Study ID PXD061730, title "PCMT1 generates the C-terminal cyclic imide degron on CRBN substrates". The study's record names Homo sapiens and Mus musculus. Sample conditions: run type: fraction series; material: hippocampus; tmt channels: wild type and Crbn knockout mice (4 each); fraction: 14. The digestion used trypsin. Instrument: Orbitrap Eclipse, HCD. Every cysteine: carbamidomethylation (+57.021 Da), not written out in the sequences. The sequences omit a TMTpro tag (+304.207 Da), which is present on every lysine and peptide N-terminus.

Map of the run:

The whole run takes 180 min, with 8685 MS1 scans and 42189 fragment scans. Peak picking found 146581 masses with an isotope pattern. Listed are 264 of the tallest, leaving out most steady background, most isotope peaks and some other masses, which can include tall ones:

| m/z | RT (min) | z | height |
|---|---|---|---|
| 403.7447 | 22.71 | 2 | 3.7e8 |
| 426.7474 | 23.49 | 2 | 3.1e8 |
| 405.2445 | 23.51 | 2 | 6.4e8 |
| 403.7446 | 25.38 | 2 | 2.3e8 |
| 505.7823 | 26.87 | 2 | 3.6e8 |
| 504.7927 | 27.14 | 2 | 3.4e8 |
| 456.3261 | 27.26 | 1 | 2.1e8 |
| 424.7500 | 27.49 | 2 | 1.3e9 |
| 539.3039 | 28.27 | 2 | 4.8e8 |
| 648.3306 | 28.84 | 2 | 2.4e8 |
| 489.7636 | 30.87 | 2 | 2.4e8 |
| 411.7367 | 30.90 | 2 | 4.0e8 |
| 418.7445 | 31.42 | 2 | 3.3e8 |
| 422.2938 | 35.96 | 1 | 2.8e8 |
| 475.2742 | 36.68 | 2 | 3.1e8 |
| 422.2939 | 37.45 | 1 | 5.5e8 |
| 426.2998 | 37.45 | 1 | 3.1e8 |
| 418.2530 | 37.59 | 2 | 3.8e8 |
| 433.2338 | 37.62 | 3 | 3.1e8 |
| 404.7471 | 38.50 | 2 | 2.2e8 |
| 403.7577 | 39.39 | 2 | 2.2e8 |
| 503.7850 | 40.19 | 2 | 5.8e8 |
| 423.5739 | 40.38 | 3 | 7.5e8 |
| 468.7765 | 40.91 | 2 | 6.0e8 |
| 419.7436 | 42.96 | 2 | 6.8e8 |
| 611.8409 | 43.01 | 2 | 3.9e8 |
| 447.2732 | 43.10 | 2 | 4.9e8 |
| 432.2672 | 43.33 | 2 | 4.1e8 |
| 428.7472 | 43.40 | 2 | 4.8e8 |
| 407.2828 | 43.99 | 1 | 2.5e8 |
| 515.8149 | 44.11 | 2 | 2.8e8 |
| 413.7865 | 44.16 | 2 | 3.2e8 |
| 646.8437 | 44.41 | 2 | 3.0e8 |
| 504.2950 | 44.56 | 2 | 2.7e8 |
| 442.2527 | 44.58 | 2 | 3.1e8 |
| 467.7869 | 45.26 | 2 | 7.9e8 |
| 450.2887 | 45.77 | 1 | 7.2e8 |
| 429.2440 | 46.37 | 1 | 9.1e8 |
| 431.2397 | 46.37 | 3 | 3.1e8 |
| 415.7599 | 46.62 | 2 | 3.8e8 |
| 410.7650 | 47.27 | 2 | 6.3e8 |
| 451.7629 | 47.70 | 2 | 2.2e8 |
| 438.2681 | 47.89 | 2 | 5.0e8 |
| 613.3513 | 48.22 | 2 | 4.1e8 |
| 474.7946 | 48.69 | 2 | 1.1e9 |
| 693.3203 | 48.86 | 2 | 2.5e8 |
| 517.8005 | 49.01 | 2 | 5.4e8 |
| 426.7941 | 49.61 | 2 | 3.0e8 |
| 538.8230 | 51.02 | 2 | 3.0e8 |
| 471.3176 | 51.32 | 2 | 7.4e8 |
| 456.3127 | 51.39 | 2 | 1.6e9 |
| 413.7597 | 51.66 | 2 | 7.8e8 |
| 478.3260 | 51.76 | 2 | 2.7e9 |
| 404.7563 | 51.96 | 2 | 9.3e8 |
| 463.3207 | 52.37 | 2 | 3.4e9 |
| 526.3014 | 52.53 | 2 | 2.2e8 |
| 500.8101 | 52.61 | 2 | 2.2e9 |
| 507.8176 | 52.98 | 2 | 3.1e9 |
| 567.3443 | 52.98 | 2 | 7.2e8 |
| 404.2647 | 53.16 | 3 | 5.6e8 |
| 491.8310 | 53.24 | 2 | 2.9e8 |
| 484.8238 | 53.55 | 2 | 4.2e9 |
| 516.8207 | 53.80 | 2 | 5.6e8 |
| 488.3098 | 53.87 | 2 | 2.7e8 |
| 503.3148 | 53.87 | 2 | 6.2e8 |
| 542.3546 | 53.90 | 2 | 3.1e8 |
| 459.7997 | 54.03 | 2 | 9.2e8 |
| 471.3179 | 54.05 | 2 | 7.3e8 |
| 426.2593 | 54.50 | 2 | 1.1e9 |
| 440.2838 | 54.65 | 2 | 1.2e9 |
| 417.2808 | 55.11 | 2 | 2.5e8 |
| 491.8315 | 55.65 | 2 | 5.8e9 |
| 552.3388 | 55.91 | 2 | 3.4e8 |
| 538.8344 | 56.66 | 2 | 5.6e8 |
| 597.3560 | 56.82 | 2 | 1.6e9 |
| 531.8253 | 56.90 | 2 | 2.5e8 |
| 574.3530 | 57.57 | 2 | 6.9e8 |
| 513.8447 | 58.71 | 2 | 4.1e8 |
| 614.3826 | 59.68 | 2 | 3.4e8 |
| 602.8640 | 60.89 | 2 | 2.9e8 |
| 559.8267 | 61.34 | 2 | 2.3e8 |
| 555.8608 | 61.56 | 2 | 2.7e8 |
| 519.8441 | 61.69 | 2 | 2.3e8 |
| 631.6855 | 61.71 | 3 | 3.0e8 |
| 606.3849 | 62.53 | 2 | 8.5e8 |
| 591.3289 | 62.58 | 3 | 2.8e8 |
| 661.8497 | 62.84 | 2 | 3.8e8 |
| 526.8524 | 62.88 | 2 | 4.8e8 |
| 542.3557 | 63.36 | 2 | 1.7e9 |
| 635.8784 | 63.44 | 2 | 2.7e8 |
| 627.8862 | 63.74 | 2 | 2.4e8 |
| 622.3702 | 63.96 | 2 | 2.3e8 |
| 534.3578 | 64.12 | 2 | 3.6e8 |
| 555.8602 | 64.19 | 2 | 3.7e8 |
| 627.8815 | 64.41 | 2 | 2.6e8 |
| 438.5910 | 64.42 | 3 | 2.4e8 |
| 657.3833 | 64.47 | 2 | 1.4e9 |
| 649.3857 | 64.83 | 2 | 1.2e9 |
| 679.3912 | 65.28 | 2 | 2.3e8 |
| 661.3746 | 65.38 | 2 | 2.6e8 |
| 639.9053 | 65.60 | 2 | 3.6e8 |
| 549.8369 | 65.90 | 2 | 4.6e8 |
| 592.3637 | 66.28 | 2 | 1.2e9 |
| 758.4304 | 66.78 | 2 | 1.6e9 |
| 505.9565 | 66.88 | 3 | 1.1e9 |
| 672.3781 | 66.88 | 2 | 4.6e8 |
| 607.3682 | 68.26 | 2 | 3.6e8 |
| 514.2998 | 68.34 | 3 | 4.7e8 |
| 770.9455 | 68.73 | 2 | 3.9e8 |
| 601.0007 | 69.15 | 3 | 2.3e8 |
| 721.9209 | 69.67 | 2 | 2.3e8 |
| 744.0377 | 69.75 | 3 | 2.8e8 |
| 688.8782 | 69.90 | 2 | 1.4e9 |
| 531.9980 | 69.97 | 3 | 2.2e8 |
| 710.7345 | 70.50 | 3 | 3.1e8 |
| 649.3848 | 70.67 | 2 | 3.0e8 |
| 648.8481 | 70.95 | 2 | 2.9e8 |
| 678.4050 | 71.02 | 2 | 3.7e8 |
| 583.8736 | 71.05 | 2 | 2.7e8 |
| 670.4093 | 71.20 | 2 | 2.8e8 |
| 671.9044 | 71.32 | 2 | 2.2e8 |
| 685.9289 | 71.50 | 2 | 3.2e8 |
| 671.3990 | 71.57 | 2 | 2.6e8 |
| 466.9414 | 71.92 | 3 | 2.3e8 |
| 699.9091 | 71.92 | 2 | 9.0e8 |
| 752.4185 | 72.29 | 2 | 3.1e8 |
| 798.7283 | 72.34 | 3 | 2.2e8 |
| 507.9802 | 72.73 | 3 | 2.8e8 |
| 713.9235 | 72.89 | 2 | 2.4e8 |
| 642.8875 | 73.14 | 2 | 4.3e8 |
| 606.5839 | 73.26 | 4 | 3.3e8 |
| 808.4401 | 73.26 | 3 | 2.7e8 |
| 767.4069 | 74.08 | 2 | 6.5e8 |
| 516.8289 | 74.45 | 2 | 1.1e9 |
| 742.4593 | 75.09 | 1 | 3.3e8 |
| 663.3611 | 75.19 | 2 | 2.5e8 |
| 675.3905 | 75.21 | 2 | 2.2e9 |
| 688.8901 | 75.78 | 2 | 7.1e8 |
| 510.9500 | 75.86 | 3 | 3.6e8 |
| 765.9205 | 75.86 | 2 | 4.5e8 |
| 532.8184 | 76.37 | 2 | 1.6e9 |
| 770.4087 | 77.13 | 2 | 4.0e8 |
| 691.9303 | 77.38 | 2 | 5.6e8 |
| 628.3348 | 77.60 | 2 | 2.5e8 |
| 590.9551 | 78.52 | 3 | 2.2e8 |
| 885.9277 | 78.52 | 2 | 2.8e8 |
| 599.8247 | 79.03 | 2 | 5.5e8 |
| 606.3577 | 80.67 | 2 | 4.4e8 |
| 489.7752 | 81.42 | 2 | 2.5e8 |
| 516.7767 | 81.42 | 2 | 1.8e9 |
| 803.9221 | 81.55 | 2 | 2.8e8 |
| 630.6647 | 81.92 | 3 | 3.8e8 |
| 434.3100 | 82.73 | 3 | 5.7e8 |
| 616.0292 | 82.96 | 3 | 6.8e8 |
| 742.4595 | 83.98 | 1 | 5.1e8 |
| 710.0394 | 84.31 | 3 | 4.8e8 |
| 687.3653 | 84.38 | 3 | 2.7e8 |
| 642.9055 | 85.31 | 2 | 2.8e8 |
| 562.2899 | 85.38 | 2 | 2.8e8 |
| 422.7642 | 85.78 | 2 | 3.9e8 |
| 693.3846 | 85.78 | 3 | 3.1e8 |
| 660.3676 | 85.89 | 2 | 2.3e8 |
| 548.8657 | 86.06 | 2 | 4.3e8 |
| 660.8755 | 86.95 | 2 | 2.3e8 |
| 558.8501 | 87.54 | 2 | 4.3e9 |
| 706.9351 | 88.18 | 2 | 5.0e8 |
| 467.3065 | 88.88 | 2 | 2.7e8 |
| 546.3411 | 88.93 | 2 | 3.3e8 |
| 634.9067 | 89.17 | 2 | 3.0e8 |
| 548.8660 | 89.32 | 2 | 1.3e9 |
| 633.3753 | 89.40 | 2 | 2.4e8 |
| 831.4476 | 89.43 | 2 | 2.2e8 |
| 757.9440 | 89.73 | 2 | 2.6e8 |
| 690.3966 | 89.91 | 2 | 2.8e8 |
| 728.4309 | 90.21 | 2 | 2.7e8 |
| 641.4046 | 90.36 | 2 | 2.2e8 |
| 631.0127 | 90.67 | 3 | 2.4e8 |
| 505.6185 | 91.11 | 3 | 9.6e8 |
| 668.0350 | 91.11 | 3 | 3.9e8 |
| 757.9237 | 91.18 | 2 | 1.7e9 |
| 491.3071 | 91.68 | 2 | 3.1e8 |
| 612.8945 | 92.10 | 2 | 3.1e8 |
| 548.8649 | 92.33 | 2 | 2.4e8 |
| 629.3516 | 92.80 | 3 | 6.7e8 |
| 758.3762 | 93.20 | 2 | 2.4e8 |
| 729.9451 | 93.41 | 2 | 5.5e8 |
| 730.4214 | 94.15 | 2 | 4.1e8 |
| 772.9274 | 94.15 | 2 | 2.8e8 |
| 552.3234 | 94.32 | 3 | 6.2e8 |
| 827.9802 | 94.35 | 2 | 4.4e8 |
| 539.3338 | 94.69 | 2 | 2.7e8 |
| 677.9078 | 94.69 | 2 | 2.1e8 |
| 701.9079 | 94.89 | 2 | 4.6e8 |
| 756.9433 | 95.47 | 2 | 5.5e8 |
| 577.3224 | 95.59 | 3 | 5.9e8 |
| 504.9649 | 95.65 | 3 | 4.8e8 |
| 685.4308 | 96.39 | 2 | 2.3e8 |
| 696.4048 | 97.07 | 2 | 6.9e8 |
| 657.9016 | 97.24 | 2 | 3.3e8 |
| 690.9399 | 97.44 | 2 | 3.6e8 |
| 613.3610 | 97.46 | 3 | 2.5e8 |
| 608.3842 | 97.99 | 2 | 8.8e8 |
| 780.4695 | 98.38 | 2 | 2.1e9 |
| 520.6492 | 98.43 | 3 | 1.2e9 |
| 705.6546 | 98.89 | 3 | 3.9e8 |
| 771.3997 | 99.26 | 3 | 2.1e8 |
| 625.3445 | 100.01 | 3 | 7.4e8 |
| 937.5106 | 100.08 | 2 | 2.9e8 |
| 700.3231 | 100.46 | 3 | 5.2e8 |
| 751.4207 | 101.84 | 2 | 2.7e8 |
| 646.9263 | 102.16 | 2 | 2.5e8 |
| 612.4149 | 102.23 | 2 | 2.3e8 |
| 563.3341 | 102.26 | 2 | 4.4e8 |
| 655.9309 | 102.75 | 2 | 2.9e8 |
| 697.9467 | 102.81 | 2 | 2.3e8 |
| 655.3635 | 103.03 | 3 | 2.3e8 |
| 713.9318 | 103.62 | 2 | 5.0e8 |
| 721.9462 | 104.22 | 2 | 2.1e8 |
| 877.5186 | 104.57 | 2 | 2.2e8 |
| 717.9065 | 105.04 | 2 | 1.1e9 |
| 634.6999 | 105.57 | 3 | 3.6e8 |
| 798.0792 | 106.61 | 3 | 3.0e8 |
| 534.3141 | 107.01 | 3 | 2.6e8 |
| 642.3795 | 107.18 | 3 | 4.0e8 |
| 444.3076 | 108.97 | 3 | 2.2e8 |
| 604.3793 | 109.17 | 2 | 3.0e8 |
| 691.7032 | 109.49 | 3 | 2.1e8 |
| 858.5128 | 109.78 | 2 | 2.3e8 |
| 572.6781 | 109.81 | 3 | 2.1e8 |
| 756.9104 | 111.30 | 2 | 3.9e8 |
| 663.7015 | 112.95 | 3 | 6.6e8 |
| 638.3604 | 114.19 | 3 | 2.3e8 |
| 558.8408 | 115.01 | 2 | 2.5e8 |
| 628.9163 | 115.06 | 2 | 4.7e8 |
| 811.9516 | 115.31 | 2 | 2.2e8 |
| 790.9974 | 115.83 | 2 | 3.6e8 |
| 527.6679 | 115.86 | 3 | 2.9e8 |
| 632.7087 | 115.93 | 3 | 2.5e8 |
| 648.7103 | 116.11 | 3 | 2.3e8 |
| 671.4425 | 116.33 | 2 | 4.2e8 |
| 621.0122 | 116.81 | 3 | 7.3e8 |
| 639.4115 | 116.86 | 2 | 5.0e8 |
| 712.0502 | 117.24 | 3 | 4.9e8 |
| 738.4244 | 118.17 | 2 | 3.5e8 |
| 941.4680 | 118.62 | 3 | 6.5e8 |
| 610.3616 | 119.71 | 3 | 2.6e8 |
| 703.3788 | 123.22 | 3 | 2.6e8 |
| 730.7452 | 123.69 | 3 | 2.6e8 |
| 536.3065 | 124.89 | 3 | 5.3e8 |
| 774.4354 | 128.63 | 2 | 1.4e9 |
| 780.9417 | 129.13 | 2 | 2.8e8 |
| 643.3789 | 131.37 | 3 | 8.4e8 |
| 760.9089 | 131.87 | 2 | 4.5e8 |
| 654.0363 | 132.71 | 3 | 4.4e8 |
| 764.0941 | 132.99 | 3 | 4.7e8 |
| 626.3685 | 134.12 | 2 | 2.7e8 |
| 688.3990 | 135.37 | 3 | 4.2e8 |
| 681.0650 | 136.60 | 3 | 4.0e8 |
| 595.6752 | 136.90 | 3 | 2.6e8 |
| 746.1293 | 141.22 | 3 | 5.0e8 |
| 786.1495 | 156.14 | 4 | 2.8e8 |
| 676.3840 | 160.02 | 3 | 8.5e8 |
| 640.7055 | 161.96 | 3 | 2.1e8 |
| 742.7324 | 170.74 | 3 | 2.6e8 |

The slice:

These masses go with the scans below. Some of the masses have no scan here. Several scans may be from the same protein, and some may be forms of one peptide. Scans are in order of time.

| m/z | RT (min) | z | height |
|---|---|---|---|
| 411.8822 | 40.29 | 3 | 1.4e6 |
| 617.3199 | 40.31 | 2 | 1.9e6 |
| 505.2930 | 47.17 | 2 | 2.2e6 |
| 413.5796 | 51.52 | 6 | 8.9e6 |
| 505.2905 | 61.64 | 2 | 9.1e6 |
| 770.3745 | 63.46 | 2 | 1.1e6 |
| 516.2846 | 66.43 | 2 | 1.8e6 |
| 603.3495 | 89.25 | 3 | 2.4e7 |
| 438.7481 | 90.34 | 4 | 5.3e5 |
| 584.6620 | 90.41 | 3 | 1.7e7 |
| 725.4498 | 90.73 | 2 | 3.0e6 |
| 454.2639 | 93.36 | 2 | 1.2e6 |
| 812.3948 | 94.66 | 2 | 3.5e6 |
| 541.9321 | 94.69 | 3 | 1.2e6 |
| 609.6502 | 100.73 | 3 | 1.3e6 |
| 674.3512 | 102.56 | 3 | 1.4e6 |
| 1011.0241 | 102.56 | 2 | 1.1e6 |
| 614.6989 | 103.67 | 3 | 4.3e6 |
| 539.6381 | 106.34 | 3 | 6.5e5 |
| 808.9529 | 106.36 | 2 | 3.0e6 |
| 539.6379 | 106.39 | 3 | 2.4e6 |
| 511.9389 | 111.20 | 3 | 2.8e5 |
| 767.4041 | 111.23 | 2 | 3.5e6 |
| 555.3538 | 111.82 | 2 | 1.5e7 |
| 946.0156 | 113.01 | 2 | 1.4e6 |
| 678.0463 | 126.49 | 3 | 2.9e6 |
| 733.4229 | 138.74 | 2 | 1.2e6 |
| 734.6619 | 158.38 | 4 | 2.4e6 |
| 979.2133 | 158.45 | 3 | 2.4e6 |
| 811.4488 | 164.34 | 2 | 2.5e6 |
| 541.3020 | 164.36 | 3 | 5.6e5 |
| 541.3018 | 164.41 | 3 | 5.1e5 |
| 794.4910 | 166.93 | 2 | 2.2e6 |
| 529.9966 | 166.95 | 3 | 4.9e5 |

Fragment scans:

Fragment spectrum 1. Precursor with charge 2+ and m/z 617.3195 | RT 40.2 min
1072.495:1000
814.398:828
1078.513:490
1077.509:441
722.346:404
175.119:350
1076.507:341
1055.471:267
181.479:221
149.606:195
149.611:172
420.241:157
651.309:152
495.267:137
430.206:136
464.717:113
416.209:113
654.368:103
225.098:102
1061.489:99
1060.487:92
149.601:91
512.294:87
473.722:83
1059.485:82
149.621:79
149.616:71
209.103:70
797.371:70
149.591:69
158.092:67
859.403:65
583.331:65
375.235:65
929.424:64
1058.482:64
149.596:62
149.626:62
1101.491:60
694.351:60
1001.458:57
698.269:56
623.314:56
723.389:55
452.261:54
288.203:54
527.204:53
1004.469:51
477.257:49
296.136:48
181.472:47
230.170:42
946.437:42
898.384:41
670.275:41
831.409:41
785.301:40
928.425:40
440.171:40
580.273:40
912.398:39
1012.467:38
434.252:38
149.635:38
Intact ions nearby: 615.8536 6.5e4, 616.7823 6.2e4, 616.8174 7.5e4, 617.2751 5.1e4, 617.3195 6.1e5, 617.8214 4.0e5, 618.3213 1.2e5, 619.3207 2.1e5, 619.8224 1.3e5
Likeliest peptide: DCAAHSLR
Confidence: near certain, 99%
Source protein: Metabotropic glutamate receptor 2 (Grm2, Q14BI2)
Interpreted peaks:
y1-17 158.092
y1 175.119
y2 288.203
int(AHS) 296.136
y3 375.235
b1 420.241
b5(2+) 430.206
int(CAAH) 440.171
b6-18(2+) 464.717
b6(2+) 473.722
y4-17 495.267
y4 512.294
b2 580.273
y5 583.331
a3 623.314
b3 651.309
y6 654.368
a4 694.351
b4 722.346
y7-17 797.371
y7 814.398
a5 831.409
b5 859.403
b6-18 928.425
b6 946.437

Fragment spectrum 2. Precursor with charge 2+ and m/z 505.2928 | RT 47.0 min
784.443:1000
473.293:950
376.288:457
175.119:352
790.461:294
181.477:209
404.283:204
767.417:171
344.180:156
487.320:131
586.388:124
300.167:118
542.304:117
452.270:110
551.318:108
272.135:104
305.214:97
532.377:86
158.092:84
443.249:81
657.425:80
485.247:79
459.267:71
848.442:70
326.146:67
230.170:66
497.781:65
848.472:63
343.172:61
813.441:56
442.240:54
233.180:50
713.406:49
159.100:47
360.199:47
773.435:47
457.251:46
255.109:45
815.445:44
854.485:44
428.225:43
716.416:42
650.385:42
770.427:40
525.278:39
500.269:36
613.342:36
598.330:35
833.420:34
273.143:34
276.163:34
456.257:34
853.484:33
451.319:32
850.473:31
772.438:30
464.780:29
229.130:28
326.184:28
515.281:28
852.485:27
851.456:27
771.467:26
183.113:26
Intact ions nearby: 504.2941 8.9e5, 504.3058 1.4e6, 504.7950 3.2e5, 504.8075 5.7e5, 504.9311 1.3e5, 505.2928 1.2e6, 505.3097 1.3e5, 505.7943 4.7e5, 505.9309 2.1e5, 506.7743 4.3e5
Likeliest peptide: VM(+15.99)VAGGR
Confidence: very likely, 95%
Source protein: Flotillin-1 (Flot1, O08917)
Interpreted peaks:
y1-17 158.092
y1 175.119
y3-17 272.135
intact tag 305.214
y4-17 343.172
y4 360.199
a1 376.288
b1 404.283
y5-17 442.240
y5 459.267
p-64(2+) 473.293
b2-64 487.320
y6-64 542.304
b2 551.318
b3-64 586.388
b3 650.385
b4-64 657.425
b6-64 771.467

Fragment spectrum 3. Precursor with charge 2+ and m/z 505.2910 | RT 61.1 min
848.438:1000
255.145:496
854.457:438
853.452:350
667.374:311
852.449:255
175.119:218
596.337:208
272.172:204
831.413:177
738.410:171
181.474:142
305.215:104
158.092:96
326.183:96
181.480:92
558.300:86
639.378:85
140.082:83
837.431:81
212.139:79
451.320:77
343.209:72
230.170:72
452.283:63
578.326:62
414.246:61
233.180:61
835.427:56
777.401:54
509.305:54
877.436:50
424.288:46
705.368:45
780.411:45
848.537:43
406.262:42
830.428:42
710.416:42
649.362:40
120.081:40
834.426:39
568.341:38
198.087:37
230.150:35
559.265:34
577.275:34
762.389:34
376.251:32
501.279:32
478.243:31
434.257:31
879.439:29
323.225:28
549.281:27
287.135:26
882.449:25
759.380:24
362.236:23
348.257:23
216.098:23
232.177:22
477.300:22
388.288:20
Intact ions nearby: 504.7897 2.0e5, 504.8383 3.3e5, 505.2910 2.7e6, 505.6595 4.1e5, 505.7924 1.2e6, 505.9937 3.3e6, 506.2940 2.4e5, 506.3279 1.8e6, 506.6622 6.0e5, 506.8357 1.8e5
Likeliest peptide: FGSAAPR
Confidence: near certain, 99%
Source protein: Metabotropic glutamate receptor 2 (Grm2, Q14BI2)
Interpreted peaks:
immonium F 120.081
y1-17 158.092
y1 175.119
int(GSA-18) 198.087
int(GSA) 216.098
y2-17 255.145
y2 272.172
int(GSAA) 287.135
intact tag 305.215
y3-17 326.183
y3 343.209
y4 414.246
a1 424.288
b1 452.283
y5 501.279
b2 509.305
y6 558.300
a3 568.341
b3-18 578.326
b3 596.337
a4 639.378
b4-18 649.362
b4 667.374
a5 710.416
b5 738.410

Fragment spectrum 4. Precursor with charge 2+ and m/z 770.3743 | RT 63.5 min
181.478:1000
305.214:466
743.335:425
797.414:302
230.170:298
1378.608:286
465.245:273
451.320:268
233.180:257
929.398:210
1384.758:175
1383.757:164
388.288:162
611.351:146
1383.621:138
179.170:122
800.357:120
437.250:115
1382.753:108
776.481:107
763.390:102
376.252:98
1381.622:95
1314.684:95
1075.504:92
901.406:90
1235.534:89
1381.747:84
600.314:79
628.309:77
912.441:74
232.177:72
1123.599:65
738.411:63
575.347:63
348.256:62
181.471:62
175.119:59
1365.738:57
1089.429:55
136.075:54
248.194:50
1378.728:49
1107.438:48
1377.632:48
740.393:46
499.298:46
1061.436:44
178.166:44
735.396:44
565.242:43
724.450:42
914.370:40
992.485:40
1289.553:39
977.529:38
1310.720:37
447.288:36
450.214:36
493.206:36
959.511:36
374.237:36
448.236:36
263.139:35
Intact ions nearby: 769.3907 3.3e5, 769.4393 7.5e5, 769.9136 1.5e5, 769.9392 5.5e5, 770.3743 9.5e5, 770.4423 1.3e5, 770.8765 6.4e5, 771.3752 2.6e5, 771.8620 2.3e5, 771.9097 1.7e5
Likeliest peptide: CYN(+0.98)GECK
Confidence: near certain, 99%
Source protein: Disintegrin and metalloproteinase domain-containing protein 23 (Adam23, Q9R1V7)
Interpreted peaks:
immonium Y 136.075
intact tag 305.214
a1 437.250
y1 451.320
b1 465.245
a2 600.314
y2 611.351
b2 628.309
y3 740.393
b3 743.335
y4 797.414
b4 800.357
a5 901.406
y5 912.441
b5 929.398
a6 1061.436
y6 1075.504
b6 1089.429

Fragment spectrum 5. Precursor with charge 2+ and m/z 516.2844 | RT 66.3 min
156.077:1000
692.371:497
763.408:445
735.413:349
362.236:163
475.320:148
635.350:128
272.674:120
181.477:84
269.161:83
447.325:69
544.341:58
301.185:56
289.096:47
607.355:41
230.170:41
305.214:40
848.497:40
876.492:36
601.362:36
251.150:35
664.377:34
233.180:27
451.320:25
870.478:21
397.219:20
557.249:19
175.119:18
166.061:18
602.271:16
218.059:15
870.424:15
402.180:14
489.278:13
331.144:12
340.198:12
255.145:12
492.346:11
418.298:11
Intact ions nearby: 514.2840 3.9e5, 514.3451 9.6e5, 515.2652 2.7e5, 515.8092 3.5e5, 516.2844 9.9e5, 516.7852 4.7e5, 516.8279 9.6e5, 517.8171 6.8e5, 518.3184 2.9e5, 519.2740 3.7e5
Likeliest peptide: GLCGAIH
Confidence: near certain, 99%
Source protein: ATP synthase F(1) complex subunit gamma, mitochondrial (Atp5f1c, Q91VR2)
Interpreted peaks:
y1 156.077
int(CG) 218.059
y2-18 251.150
y2 269.161
int(CGA) 289.096
intact tag 305.214
int(LCG) 331.144
y3 340.198
b1 362.236
y4 397.219
int(LCGA) 402.180
a2 447.325
b2 475.320
y5 557.249
a3 607.355
b3 635.350
a4 664.377
b4 692.371
a5 735.413
b5 763.408
a6 848.497
b6 876.492

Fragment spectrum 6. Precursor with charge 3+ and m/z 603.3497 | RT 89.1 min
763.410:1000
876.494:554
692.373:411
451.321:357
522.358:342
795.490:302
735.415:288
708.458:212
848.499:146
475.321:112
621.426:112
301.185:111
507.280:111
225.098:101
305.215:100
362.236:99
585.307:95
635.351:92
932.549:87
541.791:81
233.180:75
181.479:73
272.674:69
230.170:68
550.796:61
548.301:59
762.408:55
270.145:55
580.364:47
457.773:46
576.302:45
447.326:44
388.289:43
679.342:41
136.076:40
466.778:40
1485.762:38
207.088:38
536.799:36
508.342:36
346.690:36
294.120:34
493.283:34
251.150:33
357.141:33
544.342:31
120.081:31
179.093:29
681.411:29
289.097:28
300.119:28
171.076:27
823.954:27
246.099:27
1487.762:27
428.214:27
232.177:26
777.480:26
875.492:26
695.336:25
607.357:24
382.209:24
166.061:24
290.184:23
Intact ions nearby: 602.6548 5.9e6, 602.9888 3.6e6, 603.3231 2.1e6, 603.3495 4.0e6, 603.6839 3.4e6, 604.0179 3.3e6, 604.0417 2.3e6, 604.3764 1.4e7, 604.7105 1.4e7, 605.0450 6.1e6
Compared with scan 5, this peptide measures about 776.47 Da heavier. Shared peaks include scan 5's b1, b2, b3, b4, b5 and b6. Shifted by that mass: scan 5's y1 to 932.549 (y6 here).
Likeliest peptide: GLCGAIHSSVAK
Confidence: near certain, 99%
Source protein: ATP synthase F(1) complex subunit gamma, mitochondrial (Atp5f1c, Q91VR2)
Interpreted peaks:
int(HS-18) 207.088
int(HS) 225.098
int(IH) 251.150
int(CGA) 289.097
intact tag 305.215
b1 362.236
a2 447.326
y1 451.321
y6-18(2+) 457.773
y6(2+) 466.778
b2 475.321
b7(2+) 507.280
y2 522.358
b8-18(2+) 541.791
b8(2+) 550.796
b9-18(2+) 585.307
a3 607.357
y3 621.426
b3 635.351
b4 692.373
y4 708.458
a5 735.415
b5 763.410
y5-18 777.480
y5 795.490
a6 848.499
b6 876.494
y6 932.549

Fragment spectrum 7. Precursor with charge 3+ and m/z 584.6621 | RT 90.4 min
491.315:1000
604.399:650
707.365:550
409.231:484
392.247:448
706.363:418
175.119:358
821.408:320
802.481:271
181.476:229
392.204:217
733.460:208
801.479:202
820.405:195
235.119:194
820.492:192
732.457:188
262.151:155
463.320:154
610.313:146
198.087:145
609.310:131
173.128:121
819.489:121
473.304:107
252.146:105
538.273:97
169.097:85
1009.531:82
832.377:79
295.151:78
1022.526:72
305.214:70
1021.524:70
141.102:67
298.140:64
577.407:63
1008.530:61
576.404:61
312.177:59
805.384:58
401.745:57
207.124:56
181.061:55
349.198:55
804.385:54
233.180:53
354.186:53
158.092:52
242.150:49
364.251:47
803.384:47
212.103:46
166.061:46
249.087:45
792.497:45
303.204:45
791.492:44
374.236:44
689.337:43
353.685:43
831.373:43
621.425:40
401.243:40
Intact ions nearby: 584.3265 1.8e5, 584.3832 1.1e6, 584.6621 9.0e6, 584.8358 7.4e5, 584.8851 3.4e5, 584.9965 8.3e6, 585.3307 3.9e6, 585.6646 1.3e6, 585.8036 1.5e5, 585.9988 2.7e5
Likeliest peptide: SVLQSINPAEPHR
Confidence: near certain, 99%
Source protein: Semaphorin-7A (Sema7a, Q9QUR8)
Interpreted peaks:
int(PA-28) 141.102
y1-17 158.092
int(PA) 169.097
y1 175.119
int(PH-28) 207.124
int(NP) 212.103
int(PH) 235.119
int(LQ) 242.150
y2-17 295.151
int(PAE) 298.140
intact tag 305.214
y2 312.177
y6(2+) 353.685
a1 364.251
y3-17 392.204
b1 392.247
y3 409.231
a2 463.320
b2-18 473.304
b2 491.315
y4 538.273
a3 576.404
b3 604.399
y5 609.310
y6-17 689.337
y6 706.363
b4 732.457
a5 791.492
a5+i 792.497
b5-18 801.479
y7-17 803.384
b5 819.489
y7 820.405

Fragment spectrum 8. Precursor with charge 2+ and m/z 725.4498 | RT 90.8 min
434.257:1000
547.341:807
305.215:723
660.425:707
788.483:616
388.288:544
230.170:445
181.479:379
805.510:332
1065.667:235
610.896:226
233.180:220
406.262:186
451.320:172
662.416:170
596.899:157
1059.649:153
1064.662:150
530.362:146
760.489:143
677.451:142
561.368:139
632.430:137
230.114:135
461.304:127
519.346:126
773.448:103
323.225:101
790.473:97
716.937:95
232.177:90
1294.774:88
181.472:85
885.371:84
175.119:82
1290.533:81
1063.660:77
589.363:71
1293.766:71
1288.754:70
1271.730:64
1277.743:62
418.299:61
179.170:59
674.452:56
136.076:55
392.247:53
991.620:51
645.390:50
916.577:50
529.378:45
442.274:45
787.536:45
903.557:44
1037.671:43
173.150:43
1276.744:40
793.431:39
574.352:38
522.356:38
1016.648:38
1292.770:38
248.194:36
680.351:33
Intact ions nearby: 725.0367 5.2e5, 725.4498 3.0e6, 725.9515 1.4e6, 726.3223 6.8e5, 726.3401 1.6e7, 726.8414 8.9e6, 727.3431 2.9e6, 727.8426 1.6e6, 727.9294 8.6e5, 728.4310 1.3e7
Likeliest peptide: ELLQKPN
Confidence: very likely, 95%
Source protein: Metabotropic glutamate receptor 3 (Grm3, Q9QYS2)
Interpreted peaks:
y2 230.114
intact tag 305.215
a1 406.262
b1 434.257
a2 519.346
int(KP) 530.362
b2 547.341
int(QK) 561.368
b5(2+) 610.896
a3 632.430
y3-17 645.390
b3 660.425
y3 662.416
int(LQK) 674.452
p-17(2+) 716.937
a4 760.489
y4-17 773.448
int(LLQK) 787.536
b4 788.483
y4 790.473
y5 903.557
y6 1016.648

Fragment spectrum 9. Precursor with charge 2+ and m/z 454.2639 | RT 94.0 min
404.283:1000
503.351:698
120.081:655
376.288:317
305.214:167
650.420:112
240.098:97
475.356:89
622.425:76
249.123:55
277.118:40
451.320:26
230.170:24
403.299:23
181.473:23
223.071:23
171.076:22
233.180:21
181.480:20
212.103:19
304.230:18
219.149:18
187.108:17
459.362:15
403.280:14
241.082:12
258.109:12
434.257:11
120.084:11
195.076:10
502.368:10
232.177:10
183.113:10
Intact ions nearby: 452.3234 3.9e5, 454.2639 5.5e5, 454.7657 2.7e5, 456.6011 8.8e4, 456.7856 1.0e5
Likeliest peptide: not identified

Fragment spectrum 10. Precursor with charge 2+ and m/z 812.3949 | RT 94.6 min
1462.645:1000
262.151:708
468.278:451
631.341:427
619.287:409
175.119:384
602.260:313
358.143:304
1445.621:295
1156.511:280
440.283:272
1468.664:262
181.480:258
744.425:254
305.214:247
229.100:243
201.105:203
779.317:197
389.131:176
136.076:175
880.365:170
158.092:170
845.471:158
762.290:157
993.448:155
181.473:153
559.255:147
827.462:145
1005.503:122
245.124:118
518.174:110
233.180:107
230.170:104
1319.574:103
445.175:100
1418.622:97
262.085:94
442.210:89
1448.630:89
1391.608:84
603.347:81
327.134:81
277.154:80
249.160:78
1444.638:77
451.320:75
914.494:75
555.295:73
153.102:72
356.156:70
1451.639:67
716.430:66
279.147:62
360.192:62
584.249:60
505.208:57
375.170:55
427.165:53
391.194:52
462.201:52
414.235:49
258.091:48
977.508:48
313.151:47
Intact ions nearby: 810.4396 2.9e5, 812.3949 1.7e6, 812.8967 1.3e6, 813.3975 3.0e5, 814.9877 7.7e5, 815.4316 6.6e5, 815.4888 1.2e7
Likeliest peptide: YYLTCPMESR
Confidence: near certain, 99%
Source protein: Semaphorin-7A (Sema7a, Q9QUR8)
Interpreted peaks:
immonium Y 136.076
y1-17 158.092
y1 175.119
int(PM-28) 201.105
int(PM) 229.100
y2-17 245.124
int(YL-28) 249.160
int(CP) 258.091
int(TC) 262.085
y2 262.151
int(YL) 277.154
intact tag 305.214
int(PME) 358.143
int(LTC) 375.170
int(CPM) 389.131
y3 391.194
a1 440.283
int(PMES) 445.175
b1 468.278
y4-17 505.208
int(CPME) 518.174
y5-17 602.260
a2 603.347
y5 619.287
b2 631.341
a3 716.430
b3 744.425
y6-17 762.290
y6 779.317
b4-18 827.462
b4 845.471
y7 880.365
a5 977.508
y8 993.448
b5 1005.503
y9 1156.511

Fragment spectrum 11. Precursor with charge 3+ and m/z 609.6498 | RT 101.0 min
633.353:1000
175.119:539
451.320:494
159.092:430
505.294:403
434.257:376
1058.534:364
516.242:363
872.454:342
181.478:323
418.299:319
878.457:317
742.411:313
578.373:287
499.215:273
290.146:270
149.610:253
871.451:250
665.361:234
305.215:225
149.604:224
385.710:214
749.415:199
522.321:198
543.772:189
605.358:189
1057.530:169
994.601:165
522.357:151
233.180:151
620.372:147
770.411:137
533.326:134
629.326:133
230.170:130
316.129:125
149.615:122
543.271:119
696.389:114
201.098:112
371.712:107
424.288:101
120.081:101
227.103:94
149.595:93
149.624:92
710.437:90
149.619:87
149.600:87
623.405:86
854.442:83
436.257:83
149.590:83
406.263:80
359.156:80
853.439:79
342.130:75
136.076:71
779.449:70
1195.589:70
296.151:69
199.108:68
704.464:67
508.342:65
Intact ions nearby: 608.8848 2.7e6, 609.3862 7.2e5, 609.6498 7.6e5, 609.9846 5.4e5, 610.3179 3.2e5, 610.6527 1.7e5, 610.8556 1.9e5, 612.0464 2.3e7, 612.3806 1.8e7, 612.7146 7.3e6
Likeliest peptide: EAQHWELLPEDR
Confidence: near certain, 99%
Source protein: Semaphorin-7A (Sema7a, Q9QUR8)
Interpreted peaks:
immonium W 159.092
y1 175.119
int(PE-28) 199.108
int(PE) 227.103
y2 290.146
intact tag 305.215
int(WE) 316.129
int(PED) 342.130
y6(2+) 371.712
b4(2+) 385.710
a1 406.263
b1 434.257
y4-17 499.215
b2 505.294
y4 516.242
b6(2+) 543.271
a3 605.358
y5 629.326
b3 633.353
y6 742.411
b4 770.411
y7-18 853.439
y7-18+i 854.442
y7 871.451
y8 1057.530

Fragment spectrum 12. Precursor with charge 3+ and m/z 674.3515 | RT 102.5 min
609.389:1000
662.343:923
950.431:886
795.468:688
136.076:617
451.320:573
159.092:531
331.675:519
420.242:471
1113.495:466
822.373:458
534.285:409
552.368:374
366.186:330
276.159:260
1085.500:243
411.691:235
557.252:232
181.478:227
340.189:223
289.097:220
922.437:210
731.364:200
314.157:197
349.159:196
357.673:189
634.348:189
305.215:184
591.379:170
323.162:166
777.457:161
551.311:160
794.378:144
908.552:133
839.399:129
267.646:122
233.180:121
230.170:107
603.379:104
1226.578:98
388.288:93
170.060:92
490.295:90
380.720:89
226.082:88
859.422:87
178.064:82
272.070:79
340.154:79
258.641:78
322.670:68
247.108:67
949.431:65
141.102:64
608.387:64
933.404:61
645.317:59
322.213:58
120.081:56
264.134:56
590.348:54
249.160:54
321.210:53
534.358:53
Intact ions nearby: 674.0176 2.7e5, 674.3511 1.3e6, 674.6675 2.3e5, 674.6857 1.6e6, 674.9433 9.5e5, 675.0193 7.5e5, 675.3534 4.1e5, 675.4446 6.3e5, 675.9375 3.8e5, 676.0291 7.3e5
Likeliest peptide: DNQCQYIWGTK
Confidence: near certain, 99%
Source protein: Disintegrin and metalloproteinase domain-containing protein 23 (Adam23, Q9R1V7)
Interpreted peaks:
immonium Y 136.076
immonium W 159.092
int(QC) 289.097
intact tag 305.215
b1 420.242
y1 451.320
b2 534.285
y2-18 534.358
y2 552.368
y3-18 591.379
y3 609.389
a3 634.348
b3-17 645.317
b3 662.343
y4-18 777.457
a4 794.378
y4 795.468
b4 822.373
y5 908.552
a5 922.437
b5-17 933.404
b5 950.431
a6 1085.500
b6 1113.495
b7 1226.578

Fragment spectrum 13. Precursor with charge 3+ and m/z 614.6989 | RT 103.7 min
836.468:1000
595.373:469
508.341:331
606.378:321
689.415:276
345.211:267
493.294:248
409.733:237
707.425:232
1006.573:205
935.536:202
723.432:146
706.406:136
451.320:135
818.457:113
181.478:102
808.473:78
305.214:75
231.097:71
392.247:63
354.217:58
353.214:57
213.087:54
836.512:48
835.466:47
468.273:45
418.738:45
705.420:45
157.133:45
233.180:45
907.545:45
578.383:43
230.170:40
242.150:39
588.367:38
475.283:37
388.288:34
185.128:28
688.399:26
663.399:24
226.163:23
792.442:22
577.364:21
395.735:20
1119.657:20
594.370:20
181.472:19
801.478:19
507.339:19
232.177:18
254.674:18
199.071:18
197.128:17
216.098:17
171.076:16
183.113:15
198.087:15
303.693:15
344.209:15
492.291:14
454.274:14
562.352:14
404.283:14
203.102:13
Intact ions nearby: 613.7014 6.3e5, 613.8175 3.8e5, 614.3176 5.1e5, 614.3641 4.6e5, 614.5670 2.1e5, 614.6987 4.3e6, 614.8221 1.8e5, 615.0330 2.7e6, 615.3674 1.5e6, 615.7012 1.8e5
Likeliest peptide: unknown

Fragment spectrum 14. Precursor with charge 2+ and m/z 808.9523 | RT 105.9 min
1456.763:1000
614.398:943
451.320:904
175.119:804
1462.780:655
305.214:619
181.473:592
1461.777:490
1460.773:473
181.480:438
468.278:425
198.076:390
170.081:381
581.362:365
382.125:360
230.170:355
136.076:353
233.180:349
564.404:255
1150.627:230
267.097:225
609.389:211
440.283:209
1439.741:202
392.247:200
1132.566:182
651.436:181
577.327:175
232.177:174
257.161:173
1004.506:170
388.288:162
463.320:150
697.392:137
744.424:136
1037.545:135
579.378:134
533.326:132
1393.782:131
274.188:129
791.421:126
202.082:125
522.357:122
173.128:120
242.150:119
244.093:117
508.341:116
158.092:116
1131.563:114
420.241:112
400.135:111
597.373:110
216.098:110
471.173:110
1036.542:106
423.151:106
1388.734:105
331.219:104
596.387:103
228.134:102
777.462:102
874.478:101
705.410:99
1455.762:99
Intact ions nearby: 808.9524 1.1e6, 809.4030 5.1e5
Likeliest peptide: YLYGSDQLVVR
Confidence: near certain, 99%
Source protein: Synaptotagmin-3 (SYT3, Q9BQG1, Homo sapiens)
Interpreted peaks:
immonium Y 136.076
y1-17 158.092
y1 175.119
y2-17 257.161
y2 274.188
intact tag 305.214
int(YGSD) 423.151
a1 440.283
b1 468.278
b2 581.362
y5-17 597.373
y5 614.398
b3 744.424
y9 1036.542
y9+i 1037.545
b7 1131.563

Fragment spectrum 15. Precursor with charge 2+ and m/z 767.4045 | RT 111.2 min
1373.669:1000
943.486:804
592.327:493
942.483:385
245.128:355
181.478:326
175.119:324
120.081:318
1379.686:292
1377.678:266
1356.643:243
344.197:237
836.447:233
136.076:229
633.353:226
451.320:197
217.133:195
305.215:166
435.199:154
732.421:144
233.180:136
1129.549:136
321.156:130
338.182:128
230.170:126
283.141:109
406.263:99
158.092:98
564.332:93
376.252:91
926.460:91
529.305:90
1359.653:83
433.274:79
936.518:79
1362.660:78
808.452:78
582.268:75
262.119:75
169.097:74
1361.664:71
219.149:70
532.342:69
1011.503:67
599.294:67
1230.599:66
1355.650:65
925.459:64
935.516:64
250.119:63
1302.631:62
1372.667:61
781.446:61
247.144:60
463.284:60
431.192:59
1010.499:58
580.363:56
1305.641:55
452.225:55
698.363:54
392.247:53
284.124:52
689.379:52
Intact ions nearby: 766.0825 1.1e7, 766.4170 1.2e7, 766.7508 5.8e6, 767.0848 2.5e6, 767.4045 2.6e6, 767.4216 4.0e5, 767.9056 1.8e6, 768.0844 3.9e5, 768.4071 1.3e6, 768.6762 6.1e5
Likeliest peptide: TGEPFVFNYR
Confidence: near certain, 99%
Source protein: Cotranscriptional regulator ARB2A (Arb2a, Q3TNH5)
Interpreted peaks:
immonium F 120.081
immonium Y 136.076
y1-17 158.092
y1 175.119
int(GEP) 284.124
intact tag 305.215
y2-17 321.156
y2 338.182
int(PFV) 344.197
b1 406.263
int(GEPF) 431.192
y3-17 435.199
y3 452.225
b2 463.284
a3 564.332
y4-17 582.268
b3 592.327
y4 599.294
b4 689.379
y5 698.363
a5 808.452
b5 836.447
y7-17 925.459
b6 935.516
y7 942.483

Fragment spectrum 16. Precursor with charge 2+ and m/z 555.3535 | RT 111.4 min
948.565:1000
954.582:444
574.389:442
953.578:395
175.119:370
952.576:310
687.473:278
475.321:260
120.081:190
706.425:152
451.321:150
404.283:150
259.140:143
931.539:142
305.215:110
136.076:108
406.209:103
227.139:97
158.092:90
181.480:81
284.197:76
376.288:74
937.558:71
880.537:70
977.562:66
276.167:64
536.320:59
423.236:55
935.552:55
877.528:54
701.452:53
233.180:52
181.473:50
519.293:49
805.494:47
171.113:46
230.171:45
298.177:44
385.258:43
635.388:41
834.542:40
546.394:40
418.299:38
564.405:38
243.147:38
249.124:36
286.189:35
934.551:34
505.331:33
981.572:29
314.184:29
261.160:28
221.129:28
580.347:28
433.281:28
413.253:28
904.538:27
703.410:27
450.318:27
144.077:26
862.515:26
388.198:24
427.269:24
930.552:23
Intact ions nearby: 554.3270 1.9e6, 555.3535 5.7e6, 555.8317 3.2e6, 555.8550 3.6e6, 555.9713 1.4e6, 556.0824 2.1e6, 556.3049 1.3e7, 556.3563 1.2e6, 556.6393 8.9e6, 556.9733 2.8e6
Likeliest peptide: VAVLFTR
Confidence: near certain, 99%
Source protein: Metabotropic glutamate receptor 2 (Grm2, Q14BI2) (or a close relative)
Interpreted peaks:
immonium F 120.081
y1-17 158.092
y1 175.119
y2-17 259.140
y2 276.167
int(AVL) 284.197
intact tag 305.215
a1 376.288
b1 404.283
y3-17 406.209
y3 423.236
b2 475.321
y4-17 519.293
y4 536.320
a3 546.394
b3 574.389
y5 635.388
b4 687.473
y6 706.425
b5 834.542

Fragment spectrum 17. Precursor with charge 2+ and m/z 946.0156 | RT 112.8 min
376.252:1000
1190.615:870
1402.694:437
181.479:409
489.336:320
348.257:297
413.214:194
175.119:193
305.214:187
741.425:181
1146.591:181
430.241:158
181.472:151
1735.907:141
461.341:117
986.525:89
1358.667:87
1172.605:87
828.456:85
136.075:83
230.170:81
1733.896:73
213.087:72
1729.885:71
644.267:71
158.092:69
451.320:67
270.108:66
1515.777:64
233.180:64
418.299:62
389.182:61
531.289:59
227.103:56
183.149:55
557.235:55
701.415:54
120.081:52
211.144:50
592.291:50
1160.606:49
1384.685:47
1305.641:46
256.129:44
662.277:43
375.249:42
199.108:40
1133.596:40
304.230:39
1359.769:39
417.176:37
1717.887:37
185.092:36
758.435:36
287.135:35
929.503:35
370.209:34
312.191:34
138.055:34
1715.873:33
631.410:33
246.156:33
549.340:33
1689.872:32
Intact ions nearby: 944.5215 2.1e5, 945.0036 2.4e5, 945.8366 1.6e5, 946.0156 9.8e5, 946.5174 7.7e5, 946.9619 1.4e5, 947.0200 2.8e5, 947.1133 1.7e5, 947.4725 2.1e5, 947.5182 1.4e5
Likeliest peptide: AIPN(+0.98)GFGTSPLTPSAR
Confidence: near certain, 99%
Source protein: Nuclear distribution protein nudE-like 1 (Ndel1, Q9ERR1)
Interpreted peaks:
immonium F 120.081
y1-17 158.092
y1 175.119
int(IP-28) 183.149
int(SP) 185.092
int(TP) 199.108
int(IP) 211.144
int(PN(+0.98)) 213.087
y2 246.156
int(PSA) 256.129
int(PN(+0.98)G) 270.108
intact tag 305.214
int(PLT) 312.191
a1 348.257
b1 376.252
y4-17 413.214
int(PN(+0.98)GF) 417.176
y4 430.241
a2 461.341
b2 489.336
y5 531.289
b4 701.415
y7 741.425
b5 758.435
y8 828.456
y9 929.503
y10 986.525
y11 1133.596
y12-18 1172.605
y12 1190.615
y13 1305.641
y14-18 1384.685
y14 1402.694
y15 1515.777

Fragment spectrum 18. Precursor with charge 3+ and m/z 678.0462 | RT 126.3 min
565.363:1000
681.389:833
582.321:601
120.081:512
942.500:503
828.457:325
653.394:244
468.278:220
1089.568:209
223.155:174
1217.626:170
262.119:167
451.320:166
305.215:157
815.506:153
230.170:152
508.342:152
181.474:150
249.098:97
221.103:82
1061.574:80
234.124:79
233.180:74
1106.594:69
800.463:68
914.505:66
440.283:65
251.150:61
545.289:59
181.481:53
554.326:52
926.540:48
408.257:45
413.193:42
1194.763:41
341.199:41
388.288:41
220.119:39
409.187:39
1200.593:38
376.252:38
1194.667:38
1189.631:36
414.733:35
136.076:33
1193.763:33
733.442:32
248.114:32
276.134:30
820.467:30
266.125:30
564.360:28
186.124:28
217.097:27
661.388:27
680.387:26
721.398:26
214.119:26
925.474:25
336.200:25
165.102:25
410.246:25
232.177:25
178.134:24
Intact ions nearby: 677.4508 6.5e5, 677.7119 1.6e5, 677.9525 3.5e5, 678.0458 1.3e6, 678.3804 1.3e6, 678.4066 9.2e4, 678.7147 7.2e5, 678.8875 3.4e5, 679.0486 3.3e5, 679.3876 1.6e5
Likeliest peptide: YNVFNFQHIGGK
Confidence: near certain, 99%
Source protein: Metabotropic glutamate receptor 3 (Grm3, Q9QYS2)
Interpreted peaks:
immonium F 120.081
immonium Y 136.076
int(NV-28) 186.124
int(NV) 214.119
int(HI-28) 223.155
int(FN-28) 234.124
int(HI) 251.150
int(FN) 262.119
int(QH) 266.125
int(FQ) 276.134
intact tag 305.215
y5(2+) 408.257
int(FNF) 409.187
int(FQH) 413.193
a1 440.283
y1 451.320
b1 468.278
y2 508.342
a2 554.326
y3 565.363
b2 582.321
a3 653.394
b3 681.389
a4 800.463
y5 815.506
b4 828.457
a5 914.505
b5-17 925.474
y6-17 926.540
b5 942.500
a6 1061.574
b6 1089.568
a7 1189.631
b7-17 1200.593
b7 1217.626

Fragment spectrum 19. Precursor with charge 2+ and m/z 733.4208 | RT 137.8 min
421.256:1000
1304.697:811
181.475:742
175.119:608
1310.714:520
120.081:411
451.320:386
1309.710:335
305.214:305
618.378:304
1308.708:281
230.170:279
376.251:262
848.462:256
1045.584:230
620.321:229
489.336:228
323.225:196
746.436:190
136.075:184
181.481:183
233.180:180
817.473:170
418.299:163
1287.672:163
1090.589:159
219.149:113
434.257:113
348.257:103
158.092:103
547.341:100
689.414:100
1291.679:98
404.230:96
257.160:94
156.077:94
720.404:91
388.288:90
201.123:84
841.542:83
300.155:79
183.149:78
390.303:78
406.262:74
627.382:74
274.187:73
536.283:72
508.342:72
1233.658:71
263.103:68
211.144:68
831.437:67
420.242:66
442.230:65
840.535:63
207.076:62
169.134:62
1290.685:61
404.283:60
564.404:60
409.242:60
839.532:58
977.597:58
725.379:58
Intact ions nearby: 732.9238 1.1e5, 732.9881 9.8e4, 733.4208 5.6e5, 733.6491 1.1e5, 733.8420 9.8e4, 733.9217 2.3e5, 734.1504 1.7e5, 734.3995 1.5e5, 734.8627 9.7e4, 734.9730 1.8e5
Likeliest peptide: ALEQALDFVR
Confidence: near certain, 99%
Source protein: Metabotropic glutamate receptor 2 (Grm2, Q14BI2)
Interpreted peaks:
immonium F 120.081
y1-17 158.092
y1 175.119
y2-17 257.160
y2 274.187
int(ALD) 300.155
intact tag 305.214
a1 348.257
b1 376.251
y3-17 404.230
y3 421.256
int(LEQA) 442.230
b2 489.336
y4 536.283
b3 618.378
y6 720.404
b4 746.436
b5 817.473
y7-17 831.437
y7 848.462
b7 1045.584
y9 1090.589

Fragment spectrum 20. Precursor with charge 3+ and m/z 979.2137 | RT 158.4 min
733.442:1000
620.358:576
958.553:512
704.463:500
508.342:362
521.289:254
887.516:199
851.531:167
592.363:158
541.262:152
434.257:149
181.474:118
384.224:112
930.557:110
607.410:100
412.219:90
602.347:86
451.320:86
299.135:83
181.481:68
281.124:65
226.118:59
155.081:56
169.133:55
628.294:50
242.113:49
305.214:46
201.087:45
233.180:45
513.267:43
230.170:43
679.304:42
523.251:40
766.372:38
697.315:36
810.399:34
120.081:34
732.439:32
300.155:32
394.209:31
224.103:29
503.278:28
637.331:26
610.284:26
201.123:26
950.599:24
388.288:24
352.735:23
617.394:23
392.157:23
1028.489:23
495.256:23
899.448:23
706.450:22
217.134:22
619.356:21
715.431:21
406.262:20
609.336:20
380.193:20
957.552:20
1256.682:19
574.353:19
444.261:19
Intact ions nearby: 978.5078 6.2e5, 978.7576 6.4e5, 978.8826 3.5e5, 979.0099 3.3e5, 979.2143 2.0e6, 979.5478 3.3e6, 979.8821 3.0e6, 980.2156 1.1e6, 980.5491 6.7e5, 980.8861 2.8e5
Likeliest peptide: ESVLPGAPGSGLESSLAEVFPVGK
Confidence: near certain, 99%
Source protein: Fructose-2,6-bisphosphatase TIGAR (Tigar, Q8BZA9)
Interpreted peaks:
immonium F 120.081
int(PG) 155.081
int(AE) 201.087
int(SL) 201.123
int(PGS-18) 224.103
int(PGA) 226.118
int(PGS) 242.113
int(PGSG) 299.135
int(GLE) 300.155
intact tag 305.214
y4(2+) 352.735
int(PGAPG) 380.193
a1 406.262
int(PGSGL) 412.219
b1 434.257
y1 451.320
b2-18 503.278
y2 508.342
b2 521.289
int(PGSGLE) 541.262
a3 592.363
b3-18 602.347
y3 607.410
b3 620.358
y4 704.463
b4-18 715.431
b4 733.442
y5 851.531
b6 887.516
a7 930.557
y6 950.599
b7 958.553
b11 1256.682

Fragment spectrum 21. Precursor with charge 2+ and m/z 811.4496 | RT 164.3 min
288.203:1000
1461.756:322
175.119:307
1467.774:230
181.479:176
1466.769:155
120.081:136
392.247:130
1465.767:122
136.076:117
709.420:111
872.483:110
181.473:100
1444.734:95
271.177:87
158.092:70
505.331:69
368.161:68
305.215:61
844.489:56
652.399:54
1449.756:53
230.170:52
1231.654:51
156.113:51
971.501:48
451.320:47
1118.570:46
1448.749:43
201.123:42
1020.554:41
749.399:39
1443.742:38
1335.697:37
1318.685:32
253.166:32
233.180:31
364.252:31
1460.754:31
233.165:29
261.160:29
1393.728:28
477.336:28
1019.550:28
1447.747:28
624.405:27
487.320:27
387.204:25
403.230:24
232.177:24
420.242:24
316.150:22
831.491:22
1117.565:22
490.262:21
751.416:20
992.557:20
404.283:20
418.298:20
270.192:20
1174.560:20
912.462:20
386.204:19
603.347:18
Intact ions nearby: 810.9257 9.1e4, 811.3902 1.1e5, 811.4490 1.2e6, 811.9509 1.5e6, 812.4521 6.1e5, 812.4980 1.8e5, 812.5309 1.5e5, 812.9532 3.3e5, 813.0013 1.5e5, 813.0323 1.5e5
Likeliest peptide: SLFGYFLSDLR
Confidence: near certain, 99%
Source protein: Fructose-2,6-bisphosphatase TIGAR (Tigar, Q8BZA9)
Interpreted peaks:
immonium F 120.081
immonium Y 136.076
y1-17 158.092
y1 175.119
int(LS) 201.123
int(LF-28) 233.165
int(LF) 261.160
y2-18 270.192
y2-17 271.177
y2 288.203
intact tag 305.215
int(LSD) 316.150
a1 364.252
int(FGY) 368.161
y3-17 386.204
b1 392.247
y3 403.230
a2 477.336
b2-18 487.320
y4 490.262
b2 505.331
y5 603.347
a3 624.405
b3 652.399
b4 709.420
a5 844.489
b5 872.483
b6 1019.550
y9 1117.565

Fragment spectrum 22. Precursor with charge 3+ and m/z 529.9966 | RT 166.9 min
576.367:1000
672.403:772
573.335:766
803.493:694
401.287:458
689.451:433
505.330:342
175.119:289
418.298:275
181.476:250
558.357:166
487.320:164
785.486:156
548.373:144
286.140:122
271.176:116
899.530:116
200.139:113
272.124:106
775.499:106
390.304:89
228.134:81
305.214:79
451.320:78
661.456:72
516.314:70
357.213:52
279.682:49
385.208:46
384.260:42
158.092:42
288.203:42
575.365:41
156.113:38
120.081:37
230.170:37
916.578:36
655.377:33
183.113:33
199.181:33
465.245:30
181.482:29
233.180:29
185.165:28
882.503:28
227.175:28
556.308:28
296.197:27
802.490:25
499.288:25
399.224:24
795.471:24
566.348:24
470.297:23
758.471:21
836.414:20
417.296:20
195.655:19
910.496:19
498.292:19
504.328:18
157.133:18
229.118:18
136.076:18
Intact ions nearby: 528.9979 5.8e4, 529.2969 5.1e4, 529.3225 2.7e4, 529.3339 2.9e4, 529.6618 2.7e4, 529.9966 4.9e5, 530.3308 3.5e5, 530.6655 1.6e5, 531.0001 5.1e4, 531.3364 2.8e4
Likeliest peptide: ISALNIVGDLLR
Confidence: near certain, 99%
Source protein: Nuclear distribution protein nudE-like 1 (Ndel1, Q9ERR1) (or a close relative)
Interpreted peaks:
y1-17 158.092
y1 175.119
int(LL-28) 199.181
int(LN-28) 200.139
int(LL) 227.175
int(LN) 228.134
int(DL) 229.118
y2-17 271.176
int(VGD) 272.124
int(GDL) 286.140
y2 288.203
intact tag 305.214
y3-17 384.260
int(IVGD) 385.208
a1 390.304
int(GDLL) 399.224
y3 401.287
b1 418.298
b2-18 487.320
y9-17(2+) 498.292
y4-17 499.288
b2 505.330
y4 516.314
a3 548.373
y5-17 556.308
b3-18 558.357
y5 573.335
b3 576.367
y6-17 655.377
a4 661.456
y6 672.403
b4 689.451
a5 775.499
y7 785.486
b5 803.493
y8-17 882.503
y8 899.530
b6 916.578

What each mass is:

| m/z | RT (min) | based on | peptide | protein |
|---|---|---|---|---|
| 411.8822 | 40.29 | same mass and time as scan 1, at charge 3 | DCAAHSLR | Grm2 |
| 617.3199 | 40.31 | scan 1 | DCAAHSLR | Grm2 |
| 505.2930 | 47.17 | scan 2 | VM(+15.99)VAGGR | Flot1 |
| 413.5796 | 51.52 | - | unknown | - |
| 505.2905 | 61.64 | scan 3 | FGSAAPR | Grm2 |
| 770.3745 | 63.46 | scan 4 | CYN(+0.98)GECK | Adam23 |
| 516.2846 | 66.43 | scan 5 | GLCGAIH | Atp5f1c |
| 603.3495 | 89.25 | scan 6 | GLCGAIHSSVAK | Atp5f1c |
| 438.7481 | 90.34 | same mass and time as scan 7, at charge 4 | SVLQSINPAEPHR | Sema7a |
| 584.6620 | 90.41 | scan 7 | SVLQSINPAEPHR | Sema7a |
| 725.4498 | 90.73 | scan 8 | ELLQKPN | Grm3 |
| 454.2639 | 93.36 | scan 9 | unknown | - |
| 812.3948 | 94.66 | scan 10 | YYLTCPMESR | Sema7a |
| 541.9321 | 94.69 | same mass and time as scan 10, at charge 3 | YYLTCPMESR | Sema7a |
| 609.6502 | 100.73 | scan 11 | EAQHWELLPEDR | Sema7a |
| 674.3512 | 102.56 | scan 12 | DNQCQYIWGTK | Adam23 |
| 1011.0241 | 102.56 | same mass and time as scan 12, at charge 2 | DNQCQYIWGTK | Adam23 |
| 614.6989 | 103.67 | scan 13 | unknown | - |
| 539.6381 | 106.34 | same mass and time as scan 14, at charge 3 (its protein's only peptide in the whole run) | YLYGSDQLVVR | SYT3 (rests on one peptide) |
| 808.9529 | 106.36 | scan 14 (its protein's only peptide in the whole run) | YLYGSDQLVVR | SYT3 (rests on one peptide) |
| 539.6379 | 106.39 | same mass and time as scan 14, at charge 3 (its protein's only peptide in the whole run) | YLYGSDQLVVR | SYT3 (rests on one peptide) |
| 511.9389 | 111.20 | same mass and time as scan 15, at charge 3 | TGEPFVFNYR | Arb2a |
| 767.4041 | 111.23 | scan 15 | TGEPFVFNYR | Arb2a |
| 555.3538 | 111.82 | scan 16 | VAVLFTR | Grm2 (or a close relative) |
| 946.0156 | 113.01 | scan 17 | AIPN(+0.98)GFGTSPLTPSAR | Ndel1 |
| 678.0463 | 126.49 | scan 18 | YNVFNFQHIGGK | Grm3 |
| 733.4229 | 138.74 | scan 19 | ALEQALDFVR | Grm2 |
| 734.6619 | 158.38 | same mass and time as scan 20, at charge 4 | ESVLPGAPGSGLESSLAEVFPVGK | Tigar |
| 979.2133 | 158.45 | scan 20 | ESVLPGAPGSGLESSLAEVFPVGK | Tigar |
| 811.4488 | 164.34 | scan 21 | SLFGYFLSDLR | Tigar |
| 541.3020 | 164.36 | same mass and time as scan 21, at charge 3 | SLFGYFLSDLR | Tigar |
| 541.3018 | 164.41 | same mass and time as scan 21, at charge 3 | SLFGYFLSDLR | Tigar |
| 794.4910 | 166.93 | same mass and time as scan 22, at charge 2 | ISALNIVGDLLR | Ndel1 (or a close relative) |
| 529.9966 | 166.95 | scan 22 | ISALNIVGDLLR | Ndel1 (or a close relative) |

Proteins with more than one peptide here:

- Scans 1, 3, 16 and 19: 4 peptides of Metabotropic glutamate receptor 2 (Grm2, Q14BI2). These scans cover residues 98-107, 265-271, 361-368 and 835-841 of its 872 residues. 1 of the peptides could also come from a close relative.
- Scans 4 and 12: 2 peptides of Disintegrin and metalloproteinase domain-containing protein 23 (Adam23, Q9R1V7). These scans cover residues 596-602 and 605-615 of its 829 residues.
- Scans 5 and 6: 2 peptides of ATP synthase F(1) complex subunit gamma, mitochondrial (Atp5f1c, Q91VR2). These scans cover residues 101-112 of its 298 residues.
- Scans 7, 10 and 11: 3 peptides of Semaphorin-7A (Sema7a, Q9QUR8). These scans cover residues 525-537, 560-569 and 621-632 of its 664 residues.
- Scans 8 and 18: 2 peptides of Metabotropic glutamate receptor 3 (Grm3, Q9QYS2). These scans cover residues 262-268 and 466-477 of its 879 residues.
- Scans 17 and 22: 2 peptides of Nuclear distribution protein nudE-like 1 (Ndel1, Q9ERR1). These scans cover residues 234-261 of its 345 residues. 1 of the peptides could also come from a close relative.
- Scans 20 and 21: 2 peptides of Fructose-2,6-bisphosphatase TIGAR (Tigar, Q8BZA9). These scans cover residues 151-174 and 204-214 of its 269 residues.